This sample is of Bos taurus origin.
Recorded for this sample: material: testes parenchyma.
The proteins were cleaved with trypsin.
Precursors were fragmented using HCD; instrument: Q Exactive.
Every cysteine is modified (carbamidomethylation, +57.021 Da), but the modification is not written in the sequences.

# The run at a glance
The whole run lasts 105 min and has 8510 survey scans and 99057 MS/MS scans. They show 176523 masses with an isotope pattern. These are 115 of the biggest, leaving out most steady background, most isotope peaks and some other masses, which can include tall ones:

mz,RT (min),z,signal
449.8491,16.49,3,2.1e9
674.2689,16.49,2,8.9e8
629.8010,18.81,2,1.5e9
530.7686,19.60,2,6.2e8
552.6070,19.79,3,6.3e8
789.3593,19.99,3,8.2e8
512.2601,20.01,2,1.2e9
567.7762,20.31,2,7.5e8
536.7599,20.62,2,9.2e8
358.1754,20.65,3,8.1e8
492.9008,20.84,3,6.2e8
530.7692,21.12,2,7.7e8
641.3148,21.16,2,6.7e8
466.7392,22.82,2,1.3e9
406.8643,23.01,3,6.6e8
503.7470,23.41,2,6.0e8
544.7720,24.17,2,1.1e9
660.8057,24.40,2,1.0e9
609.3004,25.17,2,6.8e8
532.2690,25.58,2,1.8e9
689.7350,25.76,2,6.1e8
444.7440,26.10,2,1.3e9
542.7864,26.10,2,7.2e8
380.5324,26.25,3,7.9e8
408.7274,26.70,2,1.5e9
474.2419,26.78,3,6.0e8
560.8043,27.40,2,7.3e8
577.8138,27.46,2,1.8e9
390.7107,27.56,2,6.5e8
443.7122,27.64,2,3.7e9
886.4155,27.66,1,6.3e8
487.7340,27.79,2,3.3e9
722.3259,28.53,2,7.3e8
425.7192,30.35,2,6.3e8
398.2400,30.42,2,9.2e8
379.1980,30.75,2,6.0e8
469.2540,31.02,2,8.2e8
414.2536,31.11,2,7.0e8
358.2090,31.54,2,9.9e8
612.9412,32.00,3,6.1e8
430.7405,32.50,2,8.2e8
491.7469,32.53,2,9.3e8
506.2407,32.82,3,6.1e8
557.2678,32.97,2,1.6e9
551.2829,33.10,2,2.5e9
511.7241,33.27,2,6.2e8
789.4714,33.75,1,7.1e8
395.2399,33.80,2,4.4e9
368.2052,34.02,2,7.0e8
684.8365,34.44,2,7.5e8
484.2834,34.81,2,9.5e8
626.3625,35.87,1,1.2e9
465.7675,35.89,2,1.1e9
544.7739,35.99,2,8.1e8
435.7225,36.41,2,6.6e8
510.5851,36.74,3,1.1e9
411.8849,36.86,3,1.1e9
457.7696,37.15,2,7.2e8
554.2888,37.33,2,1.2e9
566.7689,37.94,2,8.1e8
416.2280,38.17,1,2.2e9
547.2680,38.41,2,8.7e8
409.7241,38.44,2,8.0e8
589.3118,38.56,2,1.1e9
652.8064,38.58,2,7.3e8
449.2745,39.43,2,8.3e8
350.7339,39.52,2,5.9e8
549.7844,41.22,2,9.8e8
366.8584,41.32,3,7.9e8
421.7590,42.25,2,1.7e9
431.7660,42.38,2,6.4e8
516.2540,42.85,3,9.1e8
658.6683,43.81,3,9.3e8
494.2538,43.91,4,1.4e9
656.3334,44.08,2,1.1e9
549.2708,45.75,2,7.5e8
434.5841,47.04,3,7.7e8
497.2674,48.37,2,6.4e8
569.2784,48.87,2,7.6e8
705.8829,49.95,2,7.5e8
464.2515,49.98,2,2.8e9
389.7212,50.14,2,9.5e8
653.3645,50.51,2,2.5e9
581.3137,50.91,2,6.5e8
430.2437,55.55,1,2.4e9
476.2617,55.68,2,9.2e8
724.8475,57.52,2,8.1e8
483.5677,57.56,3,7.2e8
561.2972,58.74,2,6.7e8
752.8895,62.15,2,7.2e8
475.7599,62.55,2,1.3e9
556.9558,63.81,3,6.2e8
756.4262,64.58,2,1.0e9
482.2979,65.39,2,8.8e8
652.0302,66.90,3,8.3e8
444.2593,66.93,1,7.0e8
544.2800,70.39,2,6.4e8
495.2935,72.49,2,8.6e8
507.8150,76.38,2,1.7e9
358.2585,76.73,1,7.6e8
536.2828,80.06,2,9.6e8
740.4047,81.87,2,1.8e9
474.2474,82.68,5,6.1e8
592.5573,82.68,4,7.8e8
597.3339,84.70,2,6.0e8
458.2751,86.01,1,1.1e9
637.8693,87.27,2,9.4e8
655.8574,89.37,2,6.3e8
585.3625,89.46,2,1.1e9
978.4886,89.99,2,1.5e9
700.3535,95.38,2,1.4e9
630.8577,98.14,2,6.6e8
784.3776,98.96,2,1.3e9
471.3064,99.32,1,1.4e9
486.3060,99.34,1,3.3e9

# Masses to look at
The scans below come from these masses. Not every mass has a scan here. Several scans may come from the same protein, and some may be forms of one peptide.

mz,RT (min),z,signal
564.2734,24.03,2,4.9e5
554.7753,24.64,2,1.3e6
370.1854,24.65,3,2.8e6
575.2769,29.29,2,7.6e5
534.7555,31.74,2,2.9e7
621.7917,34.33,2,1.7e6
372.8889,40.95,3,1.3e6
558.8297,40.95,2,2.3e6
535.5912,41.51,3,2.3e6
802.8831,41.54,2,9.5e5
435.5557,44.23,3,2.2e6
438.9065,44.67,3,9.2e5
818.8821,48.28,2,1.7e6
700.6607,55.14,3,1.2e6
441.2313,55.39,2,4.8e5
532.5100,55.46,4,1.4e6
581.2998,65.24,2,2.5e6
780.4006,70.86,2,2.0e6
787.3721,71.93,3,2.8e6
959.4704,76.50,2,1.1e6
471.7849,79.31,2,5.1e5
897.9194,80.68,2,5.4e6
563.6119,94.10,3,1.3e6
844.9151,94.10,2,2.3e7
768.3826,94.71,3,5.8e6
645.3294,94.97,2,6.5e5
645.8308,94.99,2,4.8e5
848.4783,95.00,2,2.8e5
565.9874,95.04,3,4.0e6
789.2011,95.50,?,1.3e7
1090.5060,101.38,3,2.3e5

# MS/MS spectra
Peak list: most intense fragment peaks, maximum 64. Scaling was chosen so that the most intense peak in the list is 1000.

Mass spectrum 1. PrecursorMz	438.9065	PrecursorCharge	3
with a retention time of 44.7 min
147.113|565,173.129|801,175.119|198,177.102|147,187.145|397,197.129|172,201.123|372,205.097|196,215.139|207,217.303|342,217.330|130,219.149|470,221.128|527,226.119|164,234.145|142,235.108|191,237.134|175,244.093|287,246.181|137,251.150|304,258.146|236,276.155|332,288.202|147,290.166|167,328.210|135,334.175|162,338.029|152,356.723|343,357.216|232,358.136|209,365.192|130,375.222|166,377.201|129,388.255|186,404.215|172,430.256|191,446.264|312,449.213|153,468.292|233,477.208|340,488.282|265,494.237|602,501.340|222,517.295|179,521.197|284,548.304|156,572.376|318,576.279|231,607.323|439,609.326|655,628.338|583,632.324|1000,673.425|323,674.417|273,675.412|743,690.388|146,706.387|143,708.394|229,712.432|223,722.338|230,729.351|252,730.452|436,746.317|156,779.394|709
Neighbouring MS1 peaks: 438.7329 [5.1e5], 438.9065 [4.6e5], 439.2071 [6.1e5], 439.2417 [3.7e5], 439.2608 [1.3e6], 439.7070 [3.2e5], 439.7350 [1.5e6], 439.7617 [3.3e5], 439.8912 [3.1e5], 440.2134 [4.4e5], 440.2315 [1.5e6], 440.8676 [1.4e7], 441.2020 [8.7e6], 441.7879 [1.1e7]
Interpreted peaks: 609.326 = y5, 494.237 = b4, 147.113 = y1, 607.323 = b5, 477.208 = b4-NH3, 276.155 = y2, 446.264 = y4, 251.150 = b2, 258.146 = y2-H2O, 357.216 = y3-H2O, 708.394 = y6, 375.222 = y3, 334.175 = internal-VYA, 690.388 = y6-H2O, 706.387 = b6, 365.192 = b3
Suggested sequence: LHNEIVYAVEK, 99%
Source protein: E3 ubiquitin-protein ligase RNF213 (LOC509283, A0A3Q1LV49)
Likely co-fragmented peptide: FGTAIAAVK [z=2] - 205.097 = b2, 246.181 = y2, 388.255 = y4, 501.340 = y5, 572.376 = y6, 673.425 = y7

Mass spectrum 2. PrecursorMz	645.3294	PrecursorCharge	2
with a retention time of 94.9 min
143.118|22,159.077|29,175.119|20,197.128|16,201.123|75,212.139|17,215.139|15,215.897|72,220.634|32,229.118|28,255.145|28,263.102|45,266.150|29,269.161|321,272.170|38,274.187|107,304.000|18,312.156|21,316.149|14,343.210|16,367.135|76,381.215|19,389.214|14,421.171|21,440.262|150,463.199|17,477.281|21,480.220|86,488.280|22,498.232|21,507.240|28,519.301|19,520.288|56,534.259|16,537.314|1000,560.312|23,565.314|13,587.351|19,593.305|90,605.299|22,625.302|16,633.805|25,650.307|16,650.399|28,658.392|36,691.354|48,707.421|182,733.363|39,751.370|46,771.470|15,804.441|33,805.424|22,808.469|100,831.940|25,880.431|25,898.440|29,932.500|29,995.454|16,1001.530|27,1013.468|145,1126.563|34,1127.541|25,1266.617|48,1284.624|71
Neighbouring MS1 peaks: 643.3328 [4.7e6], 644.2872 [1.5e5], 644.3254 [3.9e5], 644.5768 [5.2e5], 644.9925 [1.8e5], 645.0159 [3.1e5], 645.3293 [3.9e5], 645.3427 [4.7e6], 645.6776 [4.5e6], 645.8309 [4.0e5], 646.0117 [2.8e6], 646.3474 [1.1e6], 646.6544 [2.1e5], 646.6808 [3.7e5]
Interpreted peaks: 201.123 = a2, 691.354 = y6, 804.441 = y7, 932.500 = y8, 229.118 = b2, 560.312 = y5, 175.119 = y1
Suggested sequence: DLEQLMNTLGR, 90%
Source protein: E3 ubiquitin-protein ligase RNF213 (LOC509283, A0A3Q1LV49)
Likely co-fragmented peptide: DNHLLGTFDLTGIPPAPR [z=3] - 272.170 = y2, 343.210 = y3, 367.135 = b3, 440.262 = y4, 480.220 = b4, 537.314 = y5, 593.305 = b5, 650.399 = y6, 707.421 = y7, 751.370 = b7, 808.469 = y8, 898.440 = b8, 1013.468 = b9, 1284.624 = b12

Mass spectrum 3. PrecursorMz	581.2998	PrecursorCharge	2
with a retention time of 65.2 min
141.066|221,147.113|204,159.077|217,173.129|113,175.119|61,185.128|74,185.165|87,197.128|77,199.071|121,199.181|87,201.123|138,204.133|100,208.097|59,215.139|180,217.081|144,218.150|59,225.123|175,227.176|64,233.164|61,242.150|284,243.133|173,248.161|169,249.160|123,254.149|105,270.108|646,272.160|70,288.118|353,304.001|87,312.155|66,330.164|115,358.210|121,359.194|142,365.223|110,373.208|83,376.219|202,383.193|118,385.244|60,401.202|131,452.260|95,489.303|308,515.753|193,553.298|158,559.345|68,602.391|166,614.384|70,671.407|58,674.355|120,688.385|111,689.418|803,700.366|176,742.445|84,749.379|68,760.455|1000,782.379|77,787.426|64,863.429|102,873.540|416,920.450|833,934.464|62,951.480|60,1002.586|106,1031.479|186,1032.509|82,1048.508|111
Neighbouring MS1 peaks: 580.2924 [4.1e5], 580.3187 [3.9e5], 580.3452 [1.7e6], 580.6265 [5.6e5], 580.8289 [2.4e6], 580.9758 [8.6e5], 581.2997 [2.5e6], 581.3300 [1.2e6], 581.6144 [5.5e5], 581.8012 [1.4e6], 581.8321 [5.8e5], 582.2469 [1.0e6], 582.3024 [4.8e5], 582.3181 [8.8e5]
Interpreted peaks: 920.450 = y8, 242.150 = b2, 147.113 = y1, 515.753 = y9-H2O 2+, 1031.479 = y9-NH3, 700.366 = y6, 225.123 = b2-NH3, 553.298 = y5, 201.123 = y2-NH3, 1048.508 = y9, 863.429 = y7, 218.150 = y2
Suggested sequence: IQGYFTSFAK, 99%
Source protein: E3 ubiquitin-protein ligase RNF213 (LOC509283, A0A3Q1LV49)
Likely co-fragmented peptide: ASELASLIQTK [z=2] - 159.077 = b2, 248.161 = y2, 288.118 = b3, 376.219 = y3, 401.202 = b4, 489.303 = y4, 602.391 = y5, 689.418 = y6, 760.455 = y7, 873.540 = y8, 1002.586 = y9

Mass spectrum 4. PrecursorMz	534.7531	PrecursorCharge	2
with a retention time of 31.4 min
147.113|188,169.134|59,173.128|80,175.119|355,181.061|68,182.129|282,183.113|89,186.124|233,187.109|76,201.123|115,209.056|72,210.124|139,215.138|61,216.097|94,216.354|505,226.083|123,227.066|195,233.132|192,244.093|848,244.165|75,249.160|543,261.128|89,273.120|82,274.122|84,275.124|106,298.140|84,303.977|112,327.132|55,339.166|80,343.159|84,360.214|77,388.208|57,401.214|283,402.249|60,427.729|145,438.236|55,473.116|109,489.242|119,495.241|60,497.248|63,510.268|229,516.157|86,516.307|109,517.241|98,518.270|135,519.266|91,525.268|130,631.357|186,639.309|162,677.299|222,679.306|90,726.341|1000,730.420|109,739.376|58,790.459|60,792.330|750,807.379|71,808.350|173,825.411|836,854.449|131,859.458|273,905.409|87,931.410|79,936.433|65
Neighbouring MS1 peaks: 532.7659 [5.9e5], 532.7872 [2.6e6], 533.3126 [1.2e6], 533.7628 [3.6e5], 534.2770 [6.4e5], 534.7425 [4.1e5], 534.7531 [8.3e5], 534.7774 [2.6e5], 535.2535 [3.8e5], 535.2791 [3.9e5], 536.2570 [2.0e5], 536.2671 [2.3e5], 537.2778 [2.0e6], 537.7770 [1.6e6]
Interpreted peaks: 726.341 = y6, 244.093 = b2, 825.411 = y7, 175.119 = y1, 510.268 = y4, 227.066 = b2-NH3, 639.309 = y5, 226.083 = b2-H2O, 216.097 = a2, 343.159 = b3
Suggested sequence: DQVSESFTR, 99%
Source protein: E3 ubiquitin-protein ligase RNF213 (LOC509283, A0A3Q1LV49)

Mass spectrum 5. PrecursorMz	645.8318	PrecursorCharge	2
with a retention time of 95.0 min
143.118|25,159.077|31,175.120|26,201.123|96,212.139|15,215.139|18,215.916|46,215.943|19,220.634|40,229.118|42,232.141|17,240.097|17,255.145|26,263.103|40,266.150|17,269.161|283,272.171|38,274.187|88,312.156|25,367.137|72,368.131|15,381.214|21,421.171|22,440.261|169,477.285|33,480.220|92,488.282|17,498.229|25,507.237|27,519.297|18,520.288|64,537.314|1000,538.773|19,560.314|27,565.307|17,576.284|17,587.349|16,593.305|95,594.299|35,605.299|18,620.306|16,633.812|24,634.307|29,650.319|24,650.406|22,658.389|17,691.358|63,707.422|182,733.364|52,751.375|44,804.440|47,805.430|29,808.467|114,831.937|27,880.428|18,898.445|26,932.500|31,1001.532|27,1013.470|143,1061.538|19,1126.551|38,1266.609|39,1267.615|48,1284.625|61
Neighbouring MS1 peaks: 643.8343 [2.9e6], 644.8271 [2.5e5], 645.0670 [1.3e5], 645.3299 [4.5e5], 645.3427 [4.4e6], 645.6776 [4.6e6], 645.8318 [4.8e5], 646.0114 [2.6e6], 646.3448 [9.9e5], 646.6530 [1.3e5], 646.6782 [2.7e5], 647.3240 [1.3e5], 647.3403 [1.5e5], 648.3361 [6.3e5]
Interpreted peaks: 201.123 = a2, 691.358 = y6, 804.440 = y7, 229.118 = b2, 932.500 = y8, 560.314 = y5, 175.120 = y1, 1061.538 = y9, 232.141 = y2
Suggested sequence: DLEQLMNTLGR selected as M+1, 90%
Source protein: E3 ubiquitin-protein ligase RNF213 (LOC509283, A0A3Q1LV49)

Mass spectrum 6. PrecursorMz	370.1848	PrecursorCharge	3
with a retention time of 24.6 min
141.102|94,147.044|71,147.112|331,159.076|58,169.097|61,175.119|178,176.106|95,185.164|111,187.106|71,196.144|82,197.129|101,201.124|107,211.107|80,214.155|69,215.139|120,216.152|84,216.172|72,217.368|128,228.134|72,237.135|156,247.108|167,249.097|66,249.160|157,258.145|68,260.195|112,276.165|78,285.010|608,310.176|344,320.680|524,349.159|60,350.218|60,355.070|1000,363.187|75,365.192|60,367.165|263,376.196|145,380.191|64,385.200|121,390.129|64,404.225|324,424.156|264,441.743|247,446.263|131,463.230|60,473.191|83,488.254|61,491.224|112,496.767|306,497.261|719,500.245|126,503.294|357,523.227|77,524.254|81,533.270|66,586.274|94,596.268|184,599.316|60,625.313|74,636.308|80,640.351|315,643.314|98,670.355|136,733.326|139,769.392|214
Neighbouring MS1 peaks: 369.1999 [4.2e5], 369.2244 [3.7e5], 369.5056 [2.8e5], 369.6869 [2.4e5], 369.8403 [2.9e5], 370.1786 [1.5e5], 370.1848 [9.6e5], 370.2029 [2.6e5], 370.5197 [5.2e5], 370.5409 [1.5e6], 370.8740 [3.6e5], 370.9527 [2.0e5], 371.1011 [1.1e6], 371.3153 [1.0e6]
Interpreted peaks: 310.176 = y2, 147.112 = y1, 367.165 = y6 2+, 596.268 = y5, 249.160 = a2, 733.326 = y6
Suggested sequence: YLVHGNDYK, 90%
Source protein: E3 ubiquitin-protein ligase RNF213 (LOC509283, A0A3Q1LV49)

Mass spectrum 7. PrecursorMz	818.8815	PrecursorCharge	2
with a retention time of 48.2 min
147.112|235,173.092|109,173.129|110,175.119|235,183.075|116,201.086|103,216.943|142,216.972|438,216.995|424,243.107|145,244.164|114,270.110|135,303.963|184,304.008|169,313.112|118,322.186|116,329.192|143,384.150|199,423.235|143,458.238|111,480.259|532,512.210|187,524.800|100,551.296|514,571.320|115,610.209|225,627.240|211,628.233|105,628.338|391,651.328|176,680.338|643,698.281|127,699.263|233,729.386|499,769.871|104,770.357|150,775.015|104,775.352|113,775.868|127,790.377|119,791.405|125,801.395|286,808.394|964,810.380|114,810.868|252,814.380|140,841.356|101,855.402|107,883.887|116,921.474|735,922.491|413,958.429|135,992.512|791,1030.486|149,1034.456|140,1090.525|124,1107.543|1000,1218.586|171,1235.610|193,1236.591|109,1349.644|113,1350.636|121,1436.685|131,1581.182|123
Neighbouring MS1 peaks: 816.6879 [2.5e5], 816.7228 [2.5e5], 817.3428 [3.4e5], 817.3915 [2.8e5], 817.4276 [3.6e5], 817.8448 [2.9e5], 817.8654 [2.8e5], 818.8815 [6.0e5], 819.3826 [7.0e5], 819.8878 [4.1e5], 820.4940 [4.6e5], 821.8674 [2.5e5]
Interpreted peaks: 1107.543 = y10, 808.394 = y7, 992.512 = y9, 921.474 = y8, 680.338 = y6, 480.259 = y4, 551.296 = y5, 175.119 = y1, 699.263 = b7-NH3, 627.240 = b6-H2O, 384.150 = b4-H2O, 1235.610 = y11, 512.210 = b5-H2O, 1218.586 = y11-NH3, 243.107 = internal-NQ, 423.235 = y3, 270.110 = b3-H2O, 1436.685 = y13, 698.281 = b7-H2O, 1090.525 = y10-NH3, 1350.636 = y12 13C, 790.377 = y7-H2O, 322.186 = y2, 183.075 = b2-H2O, 810.380 = parent-NH3 2+, 1349.644 = y12, 173.092 = a2, 628.233 = b6-NH3, 201.086 = b2
Suggested sequence: EASNQDALQEAGTFR, 99%
Source protein: E3 ubiquitin-protein ligase RNF213 (LOC509283, A0A3Q1LV49)

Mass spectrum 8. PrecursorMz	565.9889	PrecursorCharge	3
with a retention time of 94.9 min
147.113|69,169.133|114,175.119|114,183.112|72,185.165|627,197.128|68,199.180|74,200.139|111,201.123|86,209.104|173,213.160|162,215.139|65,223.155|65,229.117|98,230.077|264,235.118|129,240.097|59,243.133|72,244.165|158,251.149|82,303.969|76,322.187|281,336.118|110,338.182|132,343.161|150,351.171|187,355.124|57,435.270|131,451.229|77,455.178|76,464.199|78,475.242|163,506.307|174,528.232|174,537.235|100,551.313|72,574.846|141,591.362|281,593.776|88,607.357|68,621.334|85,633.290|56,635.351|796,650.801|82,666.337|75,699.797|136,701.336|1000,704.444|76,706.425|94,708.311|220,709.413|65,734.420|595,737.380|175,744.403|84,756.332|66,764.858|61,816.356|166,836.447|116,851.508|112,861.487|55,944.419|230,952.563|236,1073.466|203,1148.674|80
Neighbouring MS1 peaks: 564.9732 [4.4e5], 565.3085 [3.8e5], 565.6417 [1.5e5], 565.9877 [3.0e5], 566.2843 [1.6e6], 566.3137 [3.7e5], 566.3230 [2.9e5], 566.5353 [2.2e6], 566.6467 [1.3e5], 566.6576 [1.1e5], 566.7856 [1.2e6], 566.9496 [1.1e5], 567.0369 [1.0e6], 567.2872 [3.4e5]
Interpreted peaks: 185.165 = a2, 591.362 = y5, 952.563 = y8, 213.160 = b2, 244.165 = y2, 574.846 = y10 2+, 851.508 = y7, 744.403 = b7, 1148.674 = y10, 704.444 = y6, 147.113 = y1
Suggested sequence: IVYGDPVTFLPHLPK, 99%
Source protein: E3 ubiquitin-protein ligase RNF213 (LOC509283, A0A3Q1LV49)
Likely co-fragmented peptide: AHLLAEVIDNLEQDPEHYR [z=4] - 175.119 = y1, 209.104 = b2, 322.187 = b3, 338.182 = y2, 435.270 = b4, 475.242 = y3, 506.307 = b5, 635.351 = b6, 701.336 = y5, 734.420 = b7, 944.419 = y7, 1073.466 = y8

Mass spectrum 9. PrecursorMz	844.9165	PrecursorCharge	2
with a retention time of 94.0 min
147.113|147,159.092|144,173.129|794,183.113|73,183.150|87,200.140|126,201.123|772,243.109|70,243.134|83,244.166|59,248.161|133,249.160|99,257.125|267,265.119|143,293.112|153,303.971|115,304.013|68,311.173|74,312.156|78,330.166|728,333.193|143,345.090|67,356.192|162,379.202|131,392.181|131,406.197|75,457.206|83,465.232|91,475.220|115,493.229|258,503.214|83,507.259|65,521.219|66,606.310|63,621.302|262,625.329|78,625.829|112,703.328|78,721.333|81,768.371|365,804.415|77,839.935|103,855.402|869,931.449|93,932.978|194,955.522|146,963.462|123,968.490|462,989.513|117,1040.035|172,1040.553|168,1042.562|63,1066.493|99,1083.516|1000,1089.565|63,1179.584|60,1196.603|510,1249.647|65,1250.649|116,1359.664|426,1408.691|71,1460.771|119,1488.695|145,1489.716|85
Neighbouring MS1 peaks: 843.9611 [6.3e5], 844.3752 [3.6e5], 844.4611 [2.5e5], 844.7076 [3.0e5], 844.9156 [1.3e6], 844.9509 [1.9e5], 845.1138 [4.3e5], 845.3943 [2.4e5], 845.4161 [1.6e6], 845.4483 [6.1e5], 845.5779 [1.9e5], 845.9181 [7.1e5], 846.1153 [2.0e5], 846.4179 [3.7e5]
Interpreted peaks: 1083.516 = y9, 855.402 = y7, 173.129 = a2, 201.123 = b2, 330.166 = b3, 1196.603 = y10, 968.490 = y8, 1359.664 = y11, 768.371 = y6, 621.302 = y5, 493.229 = b4, 293.112 = internal-EY, 147.113 = y1, 1488.695 = y12, 265.119 = internal-EY-CO, 248.161 = y2, 379.202 = y3, 392.181 = internal-YLD, 475.220 = b4-H2O, 1066.493 = y9-NH3, 465.232 = a4, 243.134 = internal-LE, 721.333 = b6, 703.328 = b6-H2O, 312.156 = b3-H2O, 406.197 = internal-LEY, 183.113 = b2-H2O, 243.109 = internal-NQ, 521.219 = internal-FNQM, 507.259 = y4, 606.310 = b5, 1179.584 = y10-NH3
Suggested sequence: SLEYLDLSFNQMTK, 99%
Source protein: Lumican (LUM, Q05443)
Likely co-fragmented peptide: AGQVVTIWAAGAGATHSPPTDLVWK [z=3] - 257.125 = b3, 333.193 = y2, 356.192 = b4, 955.522 = y8, 1042.562 = y9

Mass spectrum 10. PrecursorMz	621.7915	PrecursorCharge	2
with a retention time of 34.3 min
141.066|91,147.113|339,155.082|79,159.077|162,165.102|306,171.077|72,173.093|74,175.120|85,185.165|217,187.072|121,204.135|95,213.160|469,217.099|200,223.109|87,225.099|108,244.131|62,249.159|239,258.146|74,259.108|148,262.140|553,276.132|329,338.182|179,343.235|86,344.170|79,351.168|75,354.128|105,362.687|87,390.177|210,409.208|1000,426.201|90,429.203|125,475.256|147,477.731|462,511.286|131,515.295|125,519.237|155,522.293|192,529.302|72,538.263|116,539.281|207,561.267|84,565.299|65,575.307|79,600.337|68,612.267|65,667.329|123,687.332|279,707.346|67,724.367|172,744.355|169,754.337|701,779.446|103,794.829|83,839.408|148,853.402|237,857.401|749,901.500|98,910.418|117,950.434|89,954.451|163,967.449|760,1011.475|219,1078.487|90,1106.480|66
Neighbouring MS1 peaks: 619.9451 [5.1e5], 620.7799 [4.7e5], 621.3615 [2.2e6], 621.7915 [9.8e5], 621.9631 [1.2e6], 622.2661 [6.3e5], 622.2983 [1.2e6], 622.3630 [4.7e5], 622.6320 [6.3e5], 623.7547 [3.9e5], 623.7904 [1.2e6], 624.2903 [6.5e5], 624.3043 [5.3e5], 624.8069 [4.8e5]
Interpreted peaks: 967.449 = y8, 754.337 = y6, 276.132 = b2, 853.402 = y7, 390.177 = b3, 338.182 = y2, 259.108 = b2-NH3, 538.263 = y4, 1078.487 = y9-NH3, 175.120 = y1
Suggested sequence: FQNVSEAEYR, 99%
Source protein: E3 ubiquitin-protein ligase RNF213 (LOC509283, A0A3Q1LV49)

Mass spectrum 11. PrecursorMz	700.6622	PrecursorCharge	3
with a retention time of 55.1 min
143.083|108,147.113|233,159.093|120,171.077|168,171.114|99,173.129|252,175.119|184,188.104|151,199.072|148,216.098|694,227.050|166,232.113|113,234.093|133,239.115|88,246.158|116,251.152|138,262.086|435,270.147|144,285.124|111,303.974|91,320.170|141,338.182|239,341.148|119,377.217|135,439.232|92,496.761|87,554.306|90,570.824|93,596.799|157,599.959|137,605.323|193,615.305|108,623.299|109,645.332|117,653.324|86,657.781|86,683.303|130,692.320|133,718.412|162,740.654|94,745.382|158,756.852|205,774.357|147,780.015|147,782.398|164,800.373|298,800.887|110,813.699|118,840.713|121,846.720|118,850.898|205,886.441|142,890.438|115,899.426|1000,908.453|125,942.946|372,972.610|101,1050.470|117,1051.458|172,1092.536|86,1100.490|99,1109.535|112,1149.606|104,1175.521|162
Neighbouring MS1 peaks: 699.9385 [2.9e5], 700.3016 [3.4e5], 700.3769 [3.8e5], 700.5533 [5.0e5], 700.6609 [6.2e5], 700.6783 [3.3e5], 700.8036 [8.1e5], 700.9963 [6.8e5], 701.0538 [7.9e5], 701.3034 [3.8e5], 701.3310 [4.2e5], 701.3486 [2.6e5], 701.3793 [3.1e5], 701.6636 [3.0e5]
Interpreted peaks: 899.426 = y16 2+, 216.098 = b2, 942.946 = y17 2+, 800.373 = y14 2+, 850.898 = y15 2+, 756.852 = y13 2+, 605.323 = y5, 175.119 = y1, 718.412 = y6, 188.104 = a2, 199.072 = b2-NH3, 377.217 = y3, 890.438 = y16-H2O 2+, 285.124 = b3-H2O, 615.305 = y10 2+, 1092.536 = y9
Suggested sequence: NTSPTSGPEHDMQILDTTR, 99%
Source protein: E3 ubiquitin-protein ligase RNF213 (LOC509283, A0A3Q1LV49)

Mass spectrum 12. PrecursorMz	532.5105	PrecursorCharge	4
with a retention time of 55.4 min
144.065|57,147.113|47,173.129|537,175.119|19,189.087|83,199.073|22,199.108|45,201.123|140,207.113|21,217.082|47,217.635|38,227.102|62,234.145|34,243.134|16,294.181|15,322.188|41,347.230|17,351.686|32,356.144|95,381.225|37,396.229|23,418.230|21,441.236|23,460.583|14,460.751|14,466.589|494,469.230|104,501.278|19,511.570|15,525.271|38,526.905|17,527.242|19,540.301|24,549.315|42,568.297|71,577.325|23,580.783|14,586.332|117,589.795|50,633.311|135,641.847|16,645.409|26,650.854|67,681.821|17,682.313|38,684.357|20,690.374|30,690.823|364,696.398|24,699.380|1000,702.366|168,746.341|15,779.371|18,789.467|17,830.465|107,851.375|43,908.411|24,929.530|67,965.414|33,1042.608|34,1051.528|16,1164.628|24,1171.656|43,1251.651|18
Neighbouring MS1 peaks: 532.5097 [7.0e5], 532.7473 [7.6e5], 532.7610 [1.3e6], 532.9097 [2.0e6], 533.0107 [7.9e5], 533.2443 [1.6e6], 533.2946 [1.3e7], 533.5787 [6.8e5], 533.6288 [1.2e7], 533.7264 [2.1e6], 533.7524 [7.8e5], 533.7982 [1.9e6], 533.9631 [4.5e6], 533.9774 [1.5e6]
Interpreted peaks: 147.113 = y1, 549.315 = y5, 322.188 = b3, 381.225 = y3, 645.409 = b6, 908.411 = y8, 779.371 = y7
Suggested sequence: ALHPLLEDGCIEDDPAPHK, 90%
Source protein: E3 ubiquitin-protein ligase RNF213 (LOC509283, A0A3Q1LV49)

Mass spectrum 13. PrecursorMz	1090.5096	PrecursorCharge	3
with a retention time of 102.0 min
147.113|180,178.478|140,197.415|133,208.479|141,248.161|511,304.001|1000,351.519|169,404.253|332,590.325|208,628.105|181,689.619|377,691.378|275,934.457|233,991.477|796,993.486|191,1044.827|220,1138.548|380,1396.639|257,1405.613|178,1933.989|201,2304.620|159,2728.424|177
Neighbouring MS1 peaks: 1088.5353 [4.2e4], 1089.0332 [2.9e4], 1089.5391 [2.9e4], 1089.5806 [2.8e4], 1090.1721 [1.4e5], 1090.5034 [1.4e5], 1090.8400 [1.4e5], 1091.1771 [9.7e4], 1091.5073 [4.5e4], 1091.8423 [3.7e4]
Interpreted peaks: none made
Suggested sequence: unknown

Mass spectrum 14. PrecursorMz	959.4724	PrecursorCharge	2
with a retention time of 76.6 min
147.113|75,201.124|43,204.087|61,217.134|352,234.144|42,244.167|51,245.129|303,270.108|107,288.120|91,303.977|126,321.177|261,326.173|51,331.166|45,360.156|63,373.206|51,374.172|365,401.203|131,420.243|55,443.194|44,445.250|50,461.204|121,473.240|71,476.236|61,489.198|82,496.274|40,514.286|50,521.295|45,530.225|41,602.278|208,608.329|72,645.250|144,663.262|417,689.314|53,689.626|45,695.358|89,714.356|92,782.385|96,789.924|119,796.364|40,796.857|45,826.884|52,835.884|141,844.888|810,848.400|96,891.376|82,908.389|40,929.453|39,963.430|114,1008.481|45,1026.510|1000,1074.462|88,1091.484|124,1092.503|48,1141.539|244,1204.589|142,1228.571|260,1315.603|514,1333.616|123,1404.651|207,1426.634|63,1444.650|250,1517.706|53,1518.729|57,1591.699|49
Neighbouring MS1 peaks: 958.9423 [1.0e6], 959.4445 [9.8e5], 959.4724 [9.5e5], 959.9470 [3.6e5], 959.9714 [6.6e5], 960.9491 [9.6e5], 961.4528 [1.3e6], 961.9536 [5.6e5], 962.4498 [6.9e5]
Interpreted peaks: 1315.603 = y12-H2O, 1404.651 = y13, 1204.589 = y11, 401.203 = b4, 1091.484 = y10, 1333.616 = y12, 963.430 = y9, 270.108 = b3-H2O, 848.400 = y8, 288.120 = b3, 1074.462 = y10-NH3, 147.113 = y1, 476.236 = y4, 373.206 = a4, 514.286 = b5, 496.274 = b5-H2O
Suggested sequence: ASEILAELQDGSEVAEEK, 99%
Source protein: E3 ubiquitin-protein ligase RNF213 (LOC509283, A0A3Q1LV49)
Likely co-fragmented peptide: LDPFESSDPFSSSTVSSK [z=2] - 234.144 = y2, 321.177 = y3, 326.173 = b3, 420.243 = y4, 473.240 = b4, 521.295 = y5, 608.329 = y6, 689.314 = b6, 695.358 = y7, 782.385 = y8, 891.376 = b8, 929.453 = y9, 1026.510 = y10, 1141.539 = y11, 1228.571 = y12, 1444.650 = y14

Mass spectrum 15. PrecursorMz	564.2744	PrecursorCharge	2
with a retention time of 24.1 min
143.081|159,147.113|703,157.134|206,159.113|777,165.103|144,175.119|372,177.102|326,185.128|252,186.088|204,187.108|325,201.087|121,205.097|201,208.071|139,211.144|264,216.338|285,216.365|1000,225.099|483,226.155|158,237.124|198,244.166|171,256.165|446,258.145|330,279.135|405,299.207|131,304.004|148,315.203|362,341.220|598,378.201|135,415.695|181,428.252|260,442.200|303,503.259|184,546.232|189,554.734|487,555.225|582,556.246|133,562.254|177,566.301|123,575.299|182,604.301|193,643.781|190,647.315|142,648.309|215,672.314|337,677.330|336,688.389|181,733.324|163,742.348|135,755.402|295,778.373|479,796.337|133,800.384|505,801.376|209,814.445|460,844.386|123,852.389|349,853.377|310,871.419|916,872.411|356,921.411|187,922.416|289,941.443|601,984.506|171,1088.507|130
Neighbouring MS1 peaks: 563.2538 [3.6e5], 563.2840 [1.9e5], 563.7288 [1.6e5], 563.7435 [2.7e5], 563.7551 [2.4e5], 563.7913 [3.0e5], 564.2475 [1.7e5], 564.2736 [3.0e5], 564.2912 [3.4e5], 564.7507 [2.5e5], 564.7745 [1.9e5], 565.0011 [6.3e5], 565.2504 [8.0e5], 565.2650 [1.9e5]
Interpreted peaks: 159.113 = a2, 147.113 = y1, 941.443 = y8, 778.373 = y7, 315.203 = y3, 677.330 = y6, 187.108 = b2
Suggested sequence: SVYTCTTPAK, 98%
Source protein: Centromere protein C (CENPC, A0AAA9TP04)

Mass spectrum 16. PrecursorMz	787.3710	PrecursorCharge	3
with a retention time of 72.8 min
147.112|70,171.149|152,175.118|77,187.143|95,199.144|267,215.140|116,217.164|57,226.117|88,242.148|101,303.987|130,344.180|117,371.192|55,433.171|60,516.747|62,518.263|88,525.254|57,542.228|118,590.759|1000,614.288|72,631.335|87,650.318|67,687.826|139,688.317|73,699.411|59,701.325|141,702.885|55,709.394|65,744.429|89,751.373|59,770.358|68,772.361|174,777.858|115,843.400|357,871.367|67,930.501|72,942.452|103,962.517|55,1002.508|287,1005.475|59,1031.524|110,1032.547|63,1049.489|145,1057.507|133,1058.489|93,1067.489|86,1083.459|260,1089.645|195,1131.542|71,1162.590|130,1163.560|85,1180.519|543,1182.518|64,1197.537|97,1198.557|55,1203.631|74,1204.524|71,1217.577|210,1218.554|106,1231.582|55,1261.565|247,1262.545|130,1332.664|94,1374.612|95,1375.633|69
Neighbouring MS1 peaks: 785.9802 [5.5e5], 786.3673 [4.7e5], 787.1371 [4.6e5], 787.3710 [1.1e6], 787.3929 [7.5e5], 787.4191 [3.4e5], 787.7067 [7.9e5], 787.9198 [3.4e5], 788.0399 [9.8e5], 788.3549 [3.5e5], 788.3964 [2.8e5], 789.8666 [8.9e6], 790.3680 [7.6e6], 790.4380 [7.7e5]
Interpreted peaks: 590.759 = y9 2+, 1180.519 = y9, 1083.459 = y8, 1049.489 = b10-H2O, 1057.507 = y18-H2O 2+, 1162.590 = b11-H2O, 542.228 = y8 2+, 1163.560 = b11-NH3, 175.118 = y1, 650.318 = b6, 871.367 = y6, 751.373 = b7, 525.254 = b10-H2O 2+
Suggested sequence: LDGNHITQTSLPPDMYECLR, 90%
Source protein: Lumican (LUM, Q05443)
Likely co-fragmented peptide: VVIGM(ox)DVAASEFYR [z=2] - 199.144 = b2, 614.288 = y4, 701.325 = y5, 772.361 = y6, 843.400 = y7, 1204.524 = y10

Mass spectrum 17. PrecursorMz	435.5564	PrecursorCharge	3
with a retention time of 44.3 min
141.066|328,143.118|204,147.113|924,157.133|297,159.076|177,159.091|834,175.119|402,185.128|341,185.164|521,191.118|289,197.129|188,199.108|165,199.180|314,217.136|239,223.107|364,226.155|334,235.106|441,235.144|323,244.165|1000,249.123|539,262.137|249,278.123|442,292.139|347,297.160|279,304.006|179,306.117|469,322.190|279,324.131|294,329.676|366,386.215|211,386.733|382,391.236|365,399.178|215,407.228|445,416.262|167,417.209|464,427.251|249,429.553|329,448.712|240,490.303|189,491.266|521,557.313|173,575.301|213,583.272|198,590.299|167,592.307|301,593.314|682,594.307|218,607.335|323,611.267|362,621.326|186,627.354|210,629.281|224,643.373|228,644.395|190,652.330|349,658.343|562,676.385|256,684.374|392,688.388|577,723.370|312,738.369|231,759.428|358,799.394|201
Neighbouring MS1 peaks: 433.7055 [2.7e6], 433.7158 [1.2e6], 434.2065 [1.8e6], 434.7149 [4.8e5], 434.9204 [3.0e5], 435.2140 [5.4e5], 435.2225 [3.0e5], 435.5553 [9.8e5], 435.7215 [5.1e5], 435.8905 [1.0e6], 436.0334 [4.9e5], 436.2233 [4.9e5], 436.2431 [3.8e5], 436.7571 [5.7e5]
Interpreted peaks: 244.165 = y2, 147.113 = y1, 159.091 = imm. W, 491.266 = y8 2+, 306.117 = b3-H2O, 407.228 = y6 2+, 391.236 = y3, 611.267 = b6-H2O, 292.139 = internal-GHP, 226.155 = y2-H2O, 429.553 = parent-H2O 3+, 324.131 = b3, 676.385 = y5, 448.712 = b8-H2O 2+, 738.369 = internal-PAHWVF, 629.281 = b6, 399.178 = b7-H2O 2+, 490.303 = y4, 159.076 = a2
Suggested sequence: EGHPAHWVFPK, 99%
Source protein: E3 ubiquitin-protein ligase RNF213 (LOC509283, A0A3Q1LV49)

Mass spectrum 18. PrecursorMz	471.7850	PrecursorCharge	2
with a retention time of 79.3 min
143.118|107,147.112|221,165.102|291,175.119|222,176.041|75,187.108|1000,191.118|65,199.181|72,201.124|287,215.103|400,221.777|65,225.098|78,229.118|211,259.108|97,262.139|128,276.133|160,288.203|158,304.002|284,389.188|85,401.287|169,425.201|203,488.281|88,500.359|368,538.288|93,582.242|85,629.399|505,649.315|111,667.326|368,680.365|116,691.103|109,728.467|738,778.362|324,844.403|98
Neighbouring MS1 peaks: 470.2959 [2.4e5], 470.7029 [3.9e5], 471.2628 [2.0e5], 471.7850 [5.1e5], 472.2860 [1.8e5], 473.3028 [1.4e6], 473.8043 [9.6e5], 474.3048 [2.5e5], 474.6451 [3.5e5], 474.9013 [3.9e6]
Interpreted peaks: 187.108 = a2, 728.467 = y6, 629.399 = y5, 215.103 = b2, 500.359 = y4, 201.124 = internal-VE-CO, 175.119 = y1, 229.118 = internal-VE, 425.201 = b4-H2O, 401.287 = y3, 288.203 = y2
Suggested sequence: DVVEVLLR, 99%
Source protein: Ankyrin repeat and SAM domain-containing protein 1A (ANKS1A, A0A3Q1MSQ6)

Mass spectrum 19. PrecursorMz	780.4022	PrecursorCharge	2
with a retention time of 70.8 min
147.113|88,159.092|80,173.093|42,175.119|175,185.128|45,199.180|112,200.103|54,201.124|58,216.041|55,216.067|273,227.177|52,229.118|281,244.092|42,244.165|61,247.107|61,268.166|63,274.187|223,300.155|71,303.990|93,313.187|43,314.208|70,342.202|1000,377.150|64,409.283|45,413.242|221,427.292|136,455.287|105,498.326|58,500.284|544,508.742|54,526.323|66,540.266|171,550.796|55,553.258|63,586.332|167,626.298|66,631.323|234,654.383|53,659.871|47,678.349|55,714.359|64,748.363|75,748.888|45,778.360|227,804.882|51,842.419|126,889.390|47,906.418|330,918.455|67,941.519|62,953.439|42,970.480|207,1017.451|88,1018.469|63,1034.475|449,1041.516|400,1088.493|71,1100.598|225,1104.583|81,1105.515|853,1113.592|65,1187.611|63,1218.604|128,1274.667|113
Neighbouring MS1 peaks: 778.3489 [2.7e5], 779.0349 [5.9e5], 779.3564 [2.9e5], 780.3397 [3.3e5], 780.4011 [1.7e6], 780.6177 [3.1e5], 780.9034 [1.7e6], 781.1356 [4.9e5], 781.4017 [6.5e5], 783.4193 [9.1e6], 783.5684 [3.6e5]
Interpreted peaks: 342.202 = b3, 1105.515 = y9, 500.284 = y4, 1034.475 = y8, 1041.516 = y9-CH4SO, 906.418 = y7, 229.118 = b2, 631.323 = y5, 778.360 = y6, 274.187 = y2, 413.242 = internal-DLIA, 970.480 = y8-CH4SO, 175.119 = y1, 427.292 = a4, 1218.604 = y10, 842.419 = y7-CH4SO, 199.180 = internal-LI-CO, 455.287 = b4, 1017.451 = y8-NH3, 1088.493 = y9-NH3, 314.208 = a3, 526.323 = b5, 714.359 = y6-CH4SO, 553.258 = y9 2+, 201.124 = a2, 498.326 = a5, 200.103 = internal-AQ, 508.742 = y8-H2O 2+, 654.383 = b6, 227.177 = internal-LI, 889.390 = y7-NH3, 185.128 = internal-IA, 313.187 = internal-IAQ
Suggested sequence: LDLIAQQM(ox)MPEVR, 98%
Source protein: V-type proton ATPase subunit E 1 (ATP6V1E1, P11019)

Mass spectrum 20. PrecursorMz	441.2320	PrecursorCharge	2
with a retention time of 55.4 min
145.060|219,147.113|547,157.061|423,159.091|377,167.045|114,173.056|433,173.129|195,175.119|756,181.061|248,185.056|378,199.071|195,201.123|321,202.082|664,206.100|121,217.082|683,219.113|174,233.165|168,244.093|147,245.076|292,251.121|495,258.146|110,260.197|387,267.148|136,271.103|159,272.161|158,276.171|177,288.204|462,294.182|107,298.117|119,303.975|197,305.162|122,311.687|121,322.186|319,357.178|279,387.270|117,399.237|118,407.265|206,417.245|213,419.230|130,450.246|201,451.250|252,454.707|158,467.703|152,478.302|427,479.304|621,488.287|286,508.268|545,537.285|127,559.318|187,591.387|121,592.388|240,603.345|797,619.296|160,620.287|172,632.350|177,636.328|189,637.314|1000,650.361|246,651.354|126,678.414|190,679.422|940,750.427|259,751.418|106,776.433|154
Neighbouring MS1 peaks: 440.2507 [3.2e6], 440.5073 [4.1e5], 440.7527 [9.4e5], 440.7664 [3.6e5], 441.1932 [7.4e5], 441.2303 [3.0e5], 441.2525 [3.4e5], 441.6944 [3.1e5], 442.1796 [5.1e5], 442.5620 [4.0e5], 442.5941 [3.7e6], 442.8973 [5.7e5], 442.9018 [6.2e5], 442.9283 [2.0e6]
Interpreted peaks: 603.345 = y5, 175.119 = y1, 251.121 = a2, 288.204 = y2, 750.427 = y6, 387.270 = y3
Suggested sequence: MFSEVLR, 98%
Source protein: Platelet endothelial cell adhesion molecule (PECAM1, P51866)
Likely co-fragmented peptide: SNSLAFIK [z=2] - 147.113 = y1, 202.082 = b2, 260.197 = y2, 407.265 = y3, 478.302 = y4, 591.387 = y5, 678.414 = y6

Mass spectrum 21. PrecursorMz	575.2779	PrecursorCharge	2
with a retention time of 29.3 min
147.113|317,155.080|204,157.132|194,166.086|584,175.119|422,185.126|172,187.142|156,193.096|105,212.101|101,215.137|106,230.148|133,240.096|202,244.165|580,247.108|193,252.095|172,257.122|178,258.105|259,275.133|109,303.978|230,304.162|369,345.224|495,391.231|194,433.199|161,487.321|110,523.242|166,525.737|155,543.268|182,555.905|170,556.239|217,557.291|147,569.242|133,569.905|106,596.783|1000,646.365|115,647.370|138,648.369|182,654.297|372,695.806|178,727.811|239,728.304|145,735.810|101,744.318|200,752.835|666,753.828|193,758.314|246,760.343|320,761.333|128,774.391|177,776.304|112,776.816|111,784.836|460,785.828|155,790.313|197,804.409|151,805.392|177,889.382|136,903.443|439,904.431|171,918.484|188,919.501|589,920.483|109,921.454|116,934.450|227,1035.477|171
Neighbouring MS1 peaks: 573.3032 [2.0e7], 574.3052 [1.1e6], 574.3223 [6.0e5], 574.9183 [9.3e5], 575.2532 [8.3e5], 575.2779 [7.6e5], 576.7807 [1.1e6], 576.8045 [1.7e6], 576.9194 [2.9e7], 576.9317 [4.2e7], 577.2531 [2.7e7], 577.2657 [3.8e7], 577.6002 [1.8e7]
Interpreted peaks: 903.443 = y8, 147.113 = y1, 247.108 = b2, 543.268 = parent-CH4SO 2+, 774.391 = y7, 525.737 = y9 2+, 776.304 = b7, 487.321 = y4
Suggested sequence: VM(ox)EGDDLQVK, 90%
Source protein: Platelet endothelial cell adhesion molecule (PECAM1, P51866)

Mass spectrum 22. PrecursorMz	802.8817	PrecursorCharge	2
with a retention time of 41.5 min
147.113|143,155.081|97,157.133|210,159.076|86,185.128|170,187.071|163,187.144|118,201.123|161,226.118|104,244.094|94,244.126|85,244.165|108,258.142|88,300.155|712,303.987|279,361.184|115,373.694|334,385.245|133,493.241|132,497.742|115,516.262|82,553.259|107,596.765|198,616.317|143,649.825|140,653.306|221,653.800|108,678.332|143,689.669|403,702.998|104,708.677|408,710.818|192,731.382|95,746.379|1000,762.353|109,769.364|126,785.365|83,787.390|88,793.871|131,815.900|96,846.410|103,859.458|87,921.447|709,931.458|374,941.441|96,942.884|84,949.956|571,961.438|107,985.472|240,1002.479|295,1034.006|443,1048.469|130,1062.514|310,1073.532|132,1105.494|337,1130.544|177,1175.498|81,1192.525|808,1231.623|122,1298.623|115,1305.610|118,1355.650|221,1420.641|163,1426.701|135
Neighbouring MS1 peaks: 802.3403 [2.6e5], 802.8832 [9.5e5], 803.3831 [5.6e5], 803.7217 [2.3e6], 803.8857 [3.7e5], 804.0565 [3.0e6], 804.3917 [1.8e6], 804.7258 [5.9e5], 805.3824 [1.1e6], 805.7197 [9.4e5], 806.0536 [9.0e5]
Interpreted peaks: 1192.525 = y11, 300.155 = b3, 1105.494 = y10, 653.306 = y12 2+, 157.133 = a2, 596.765 = y11 2+, 710.818 = y13 2+, 185.128 = b2, 1420.641 = y13, 147.113 = y1, 793.871 = parent-H2O 2+, 1048.469 = y9, 1305.610 = y12, 244.165 = y2, 961.438 = y8, 846.410 = y7, 731.382 = y6, 258.142 = internal-ISG, 1175.498 = y11-NH3
Suggested sequence: ALDISGSDDEMARPK, 99%
Source protein: Acylamino-acid-releasing enzyme (APEH, P80227)

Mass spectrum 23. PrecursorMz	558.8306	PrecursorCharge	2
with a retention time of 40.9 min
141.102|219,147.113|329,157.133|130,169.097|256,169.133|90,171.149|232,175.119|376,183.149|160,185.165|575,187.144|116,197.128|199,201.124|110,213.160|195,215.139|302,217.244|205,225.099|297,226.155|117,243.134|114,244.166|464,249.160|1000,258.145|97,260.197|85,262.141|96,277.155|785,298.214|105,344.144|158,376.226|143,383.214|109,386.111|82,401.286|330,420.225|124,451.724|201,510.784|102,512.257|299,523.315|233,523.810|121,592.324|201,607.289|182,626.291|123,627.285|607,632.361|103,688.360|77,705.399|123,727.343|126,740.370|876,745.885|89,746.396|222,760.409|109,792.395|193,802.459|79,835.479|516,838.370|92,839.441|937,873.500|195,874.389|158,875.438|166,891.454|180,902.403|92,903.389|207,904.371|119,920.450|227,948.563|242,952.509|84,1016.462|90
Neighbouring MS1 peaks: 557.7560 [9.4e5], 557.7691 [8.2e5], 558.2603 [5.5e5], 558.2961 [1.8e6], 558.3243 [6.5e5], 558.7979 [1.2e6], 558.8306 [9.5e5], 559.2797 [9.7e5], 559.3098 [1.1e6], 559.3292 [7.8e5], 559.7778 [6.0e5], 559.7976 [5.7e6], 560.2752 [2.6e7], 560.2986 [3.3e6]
Interpreted peaks: 835.479 = y8, 244.166 = y2, 147.113 = y1, 169.097 = b2, 948.563 = y9, 523.315 = y10 2+, 141.102 = a2, 873.500 = b9, 226.155 = y2-H2O, 760.409 = b8
Suggested sequence: APIGGINHLPK, 99%
Source protein: E3 ubiquitin-protein ligase RNF213 (LOC509283, A0A3Q1LV49)

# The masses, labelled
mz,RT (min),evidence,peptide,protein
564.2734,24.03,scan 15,SVYTCTTPAK,CENPC
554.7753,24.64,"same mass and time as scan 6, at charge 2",YLVHGNDYK,E3 ubiquitin-protein ligase RNF213 (A0A3Q1LV49)
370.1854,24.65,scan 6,YLVHGNDYK,E3 ubiquitin-protein ligase RNF213 (A0A3Q1LV49)
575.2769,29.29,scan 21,VM(ox)EGDDLQVK,PECAM1
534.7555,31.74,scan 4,DQVSESFTR,E3 ubiquitin-protein ligase RNF213 (A0A3Q1LV49)
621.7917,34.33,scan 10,FQNVSEAEYR,E3 ubiquitin-protein ligase RNF213 (A0A3Q1LV49)
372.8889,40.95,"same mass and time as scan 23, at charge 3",APIGGINHLPK,E3 ubiquitin-protein ligase RNF213 (A0A3Q1LV49)
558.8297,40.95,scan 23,APIGGINHLPK,E3 ubiquitin-protein ligase RNF213 (A0A3Q1LV49)
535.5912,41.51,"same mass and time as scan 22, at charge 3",ALDISGSDDEMARPK,APEH
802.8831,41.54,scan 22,ALDISGSDDEMARPK,APEH
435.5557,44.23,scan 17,EGHPAHWVFPK,E3 ubiquitin-protein ligase RNF213 (A0A3Q1LV49)
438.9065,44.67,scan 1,LHNEIVYAVEK,E3 ubiquitin-protein ligase RNF213 (A0A3Q1LV49)
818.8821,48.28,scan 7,EASNQDALQEAGTFR,E3 ubiquitin-protein ligase RNF213 (A0A3Q1LV49)
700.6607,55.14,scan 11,NTSPTSGPEHDMQILDTTR,E3 ubiquitin-protein ligase RNF213 (A0A3Q1LV49)
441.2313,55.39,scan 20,MFSEVLR,PECAM1
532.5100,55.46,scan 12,ALHPLLEDGCIEDDPAPHK,E3 ubiquitin-protein ligase RNF213 (A0A3Q1LV49)
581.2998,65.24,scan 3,IQGYFTSFAK,E3 ubiquitin-protein ligase RNF213 (A0A3Q1LV49)
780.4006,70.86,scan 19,LDLIAQQM(ox)MPEVR,ATP6V1E1
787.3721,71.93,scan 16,LDGNHITQTSLPPDMYECLR,LUM
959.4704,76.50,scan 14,ASEILAELQDGSEVAEEK,E3 ubiquitin-protein ligase RNF213 (A0A3Q1LV49)
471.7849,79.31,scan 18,DVVEVLLR,ANKS1A
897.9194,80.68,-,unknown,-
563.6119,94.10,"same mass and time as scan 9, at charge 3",SLEYLDLSFNQMTK,LUM
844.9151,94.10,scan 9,SLEYLDLSFNQMTK,LUM
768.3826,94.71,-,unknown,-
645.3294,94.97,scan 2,DLEQLMNTLGR,E3 ubiquitin-protein ligase RNF213 (A0A3Q1LV49)
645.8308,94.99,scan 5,DLEQLMNTLGR selected as M+1,E3 ubiquitin-protein ligase RNF213 (A0A3Q1LV49)
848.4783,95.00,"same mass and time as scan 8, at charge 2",IVYGDPVTFLPHLPK,E3 ubiquitin-protein ligase RNF213 (A0A3Q1LV49)
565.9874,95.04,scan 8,IVYGDPVTFLPHLPK,E3 ubiquitin-protein ligase RNF213 (A0A3Q1LV49)
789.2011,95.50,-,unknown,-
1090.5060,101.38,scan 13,unknown,-

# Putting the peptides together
- Scans 1, 2, 3, 4, 5, 6, 7, 8, 10, 11, 12, 14, 17 and 23: 13 peptides of E3 ubiquitin-protein ligase RNF213 (LOC509283, A0A3Q1LV49). These scans cover residues 2900-2918, 2969-2978, 3552-3570, 3640-3654, 4014-4022, 4270-4287, 4329-4339, 4355-4363, 4557-4567, 4651-4661, 4741-4755, 4822-4831 and 4914-4924 of its 5229 residues.
- Scans 9 and 16: 2 peptides of Lumican (LUM, Q05443). These scans cover residues 189-202 and 315-334 of its 342 residues.
- Scans 20 and 21: 2 peptides of Platelet endothelial cell adhesion molecule (PECAM1, P51866). These scans cover residues 246-255 and 487-493 of its 739 residues.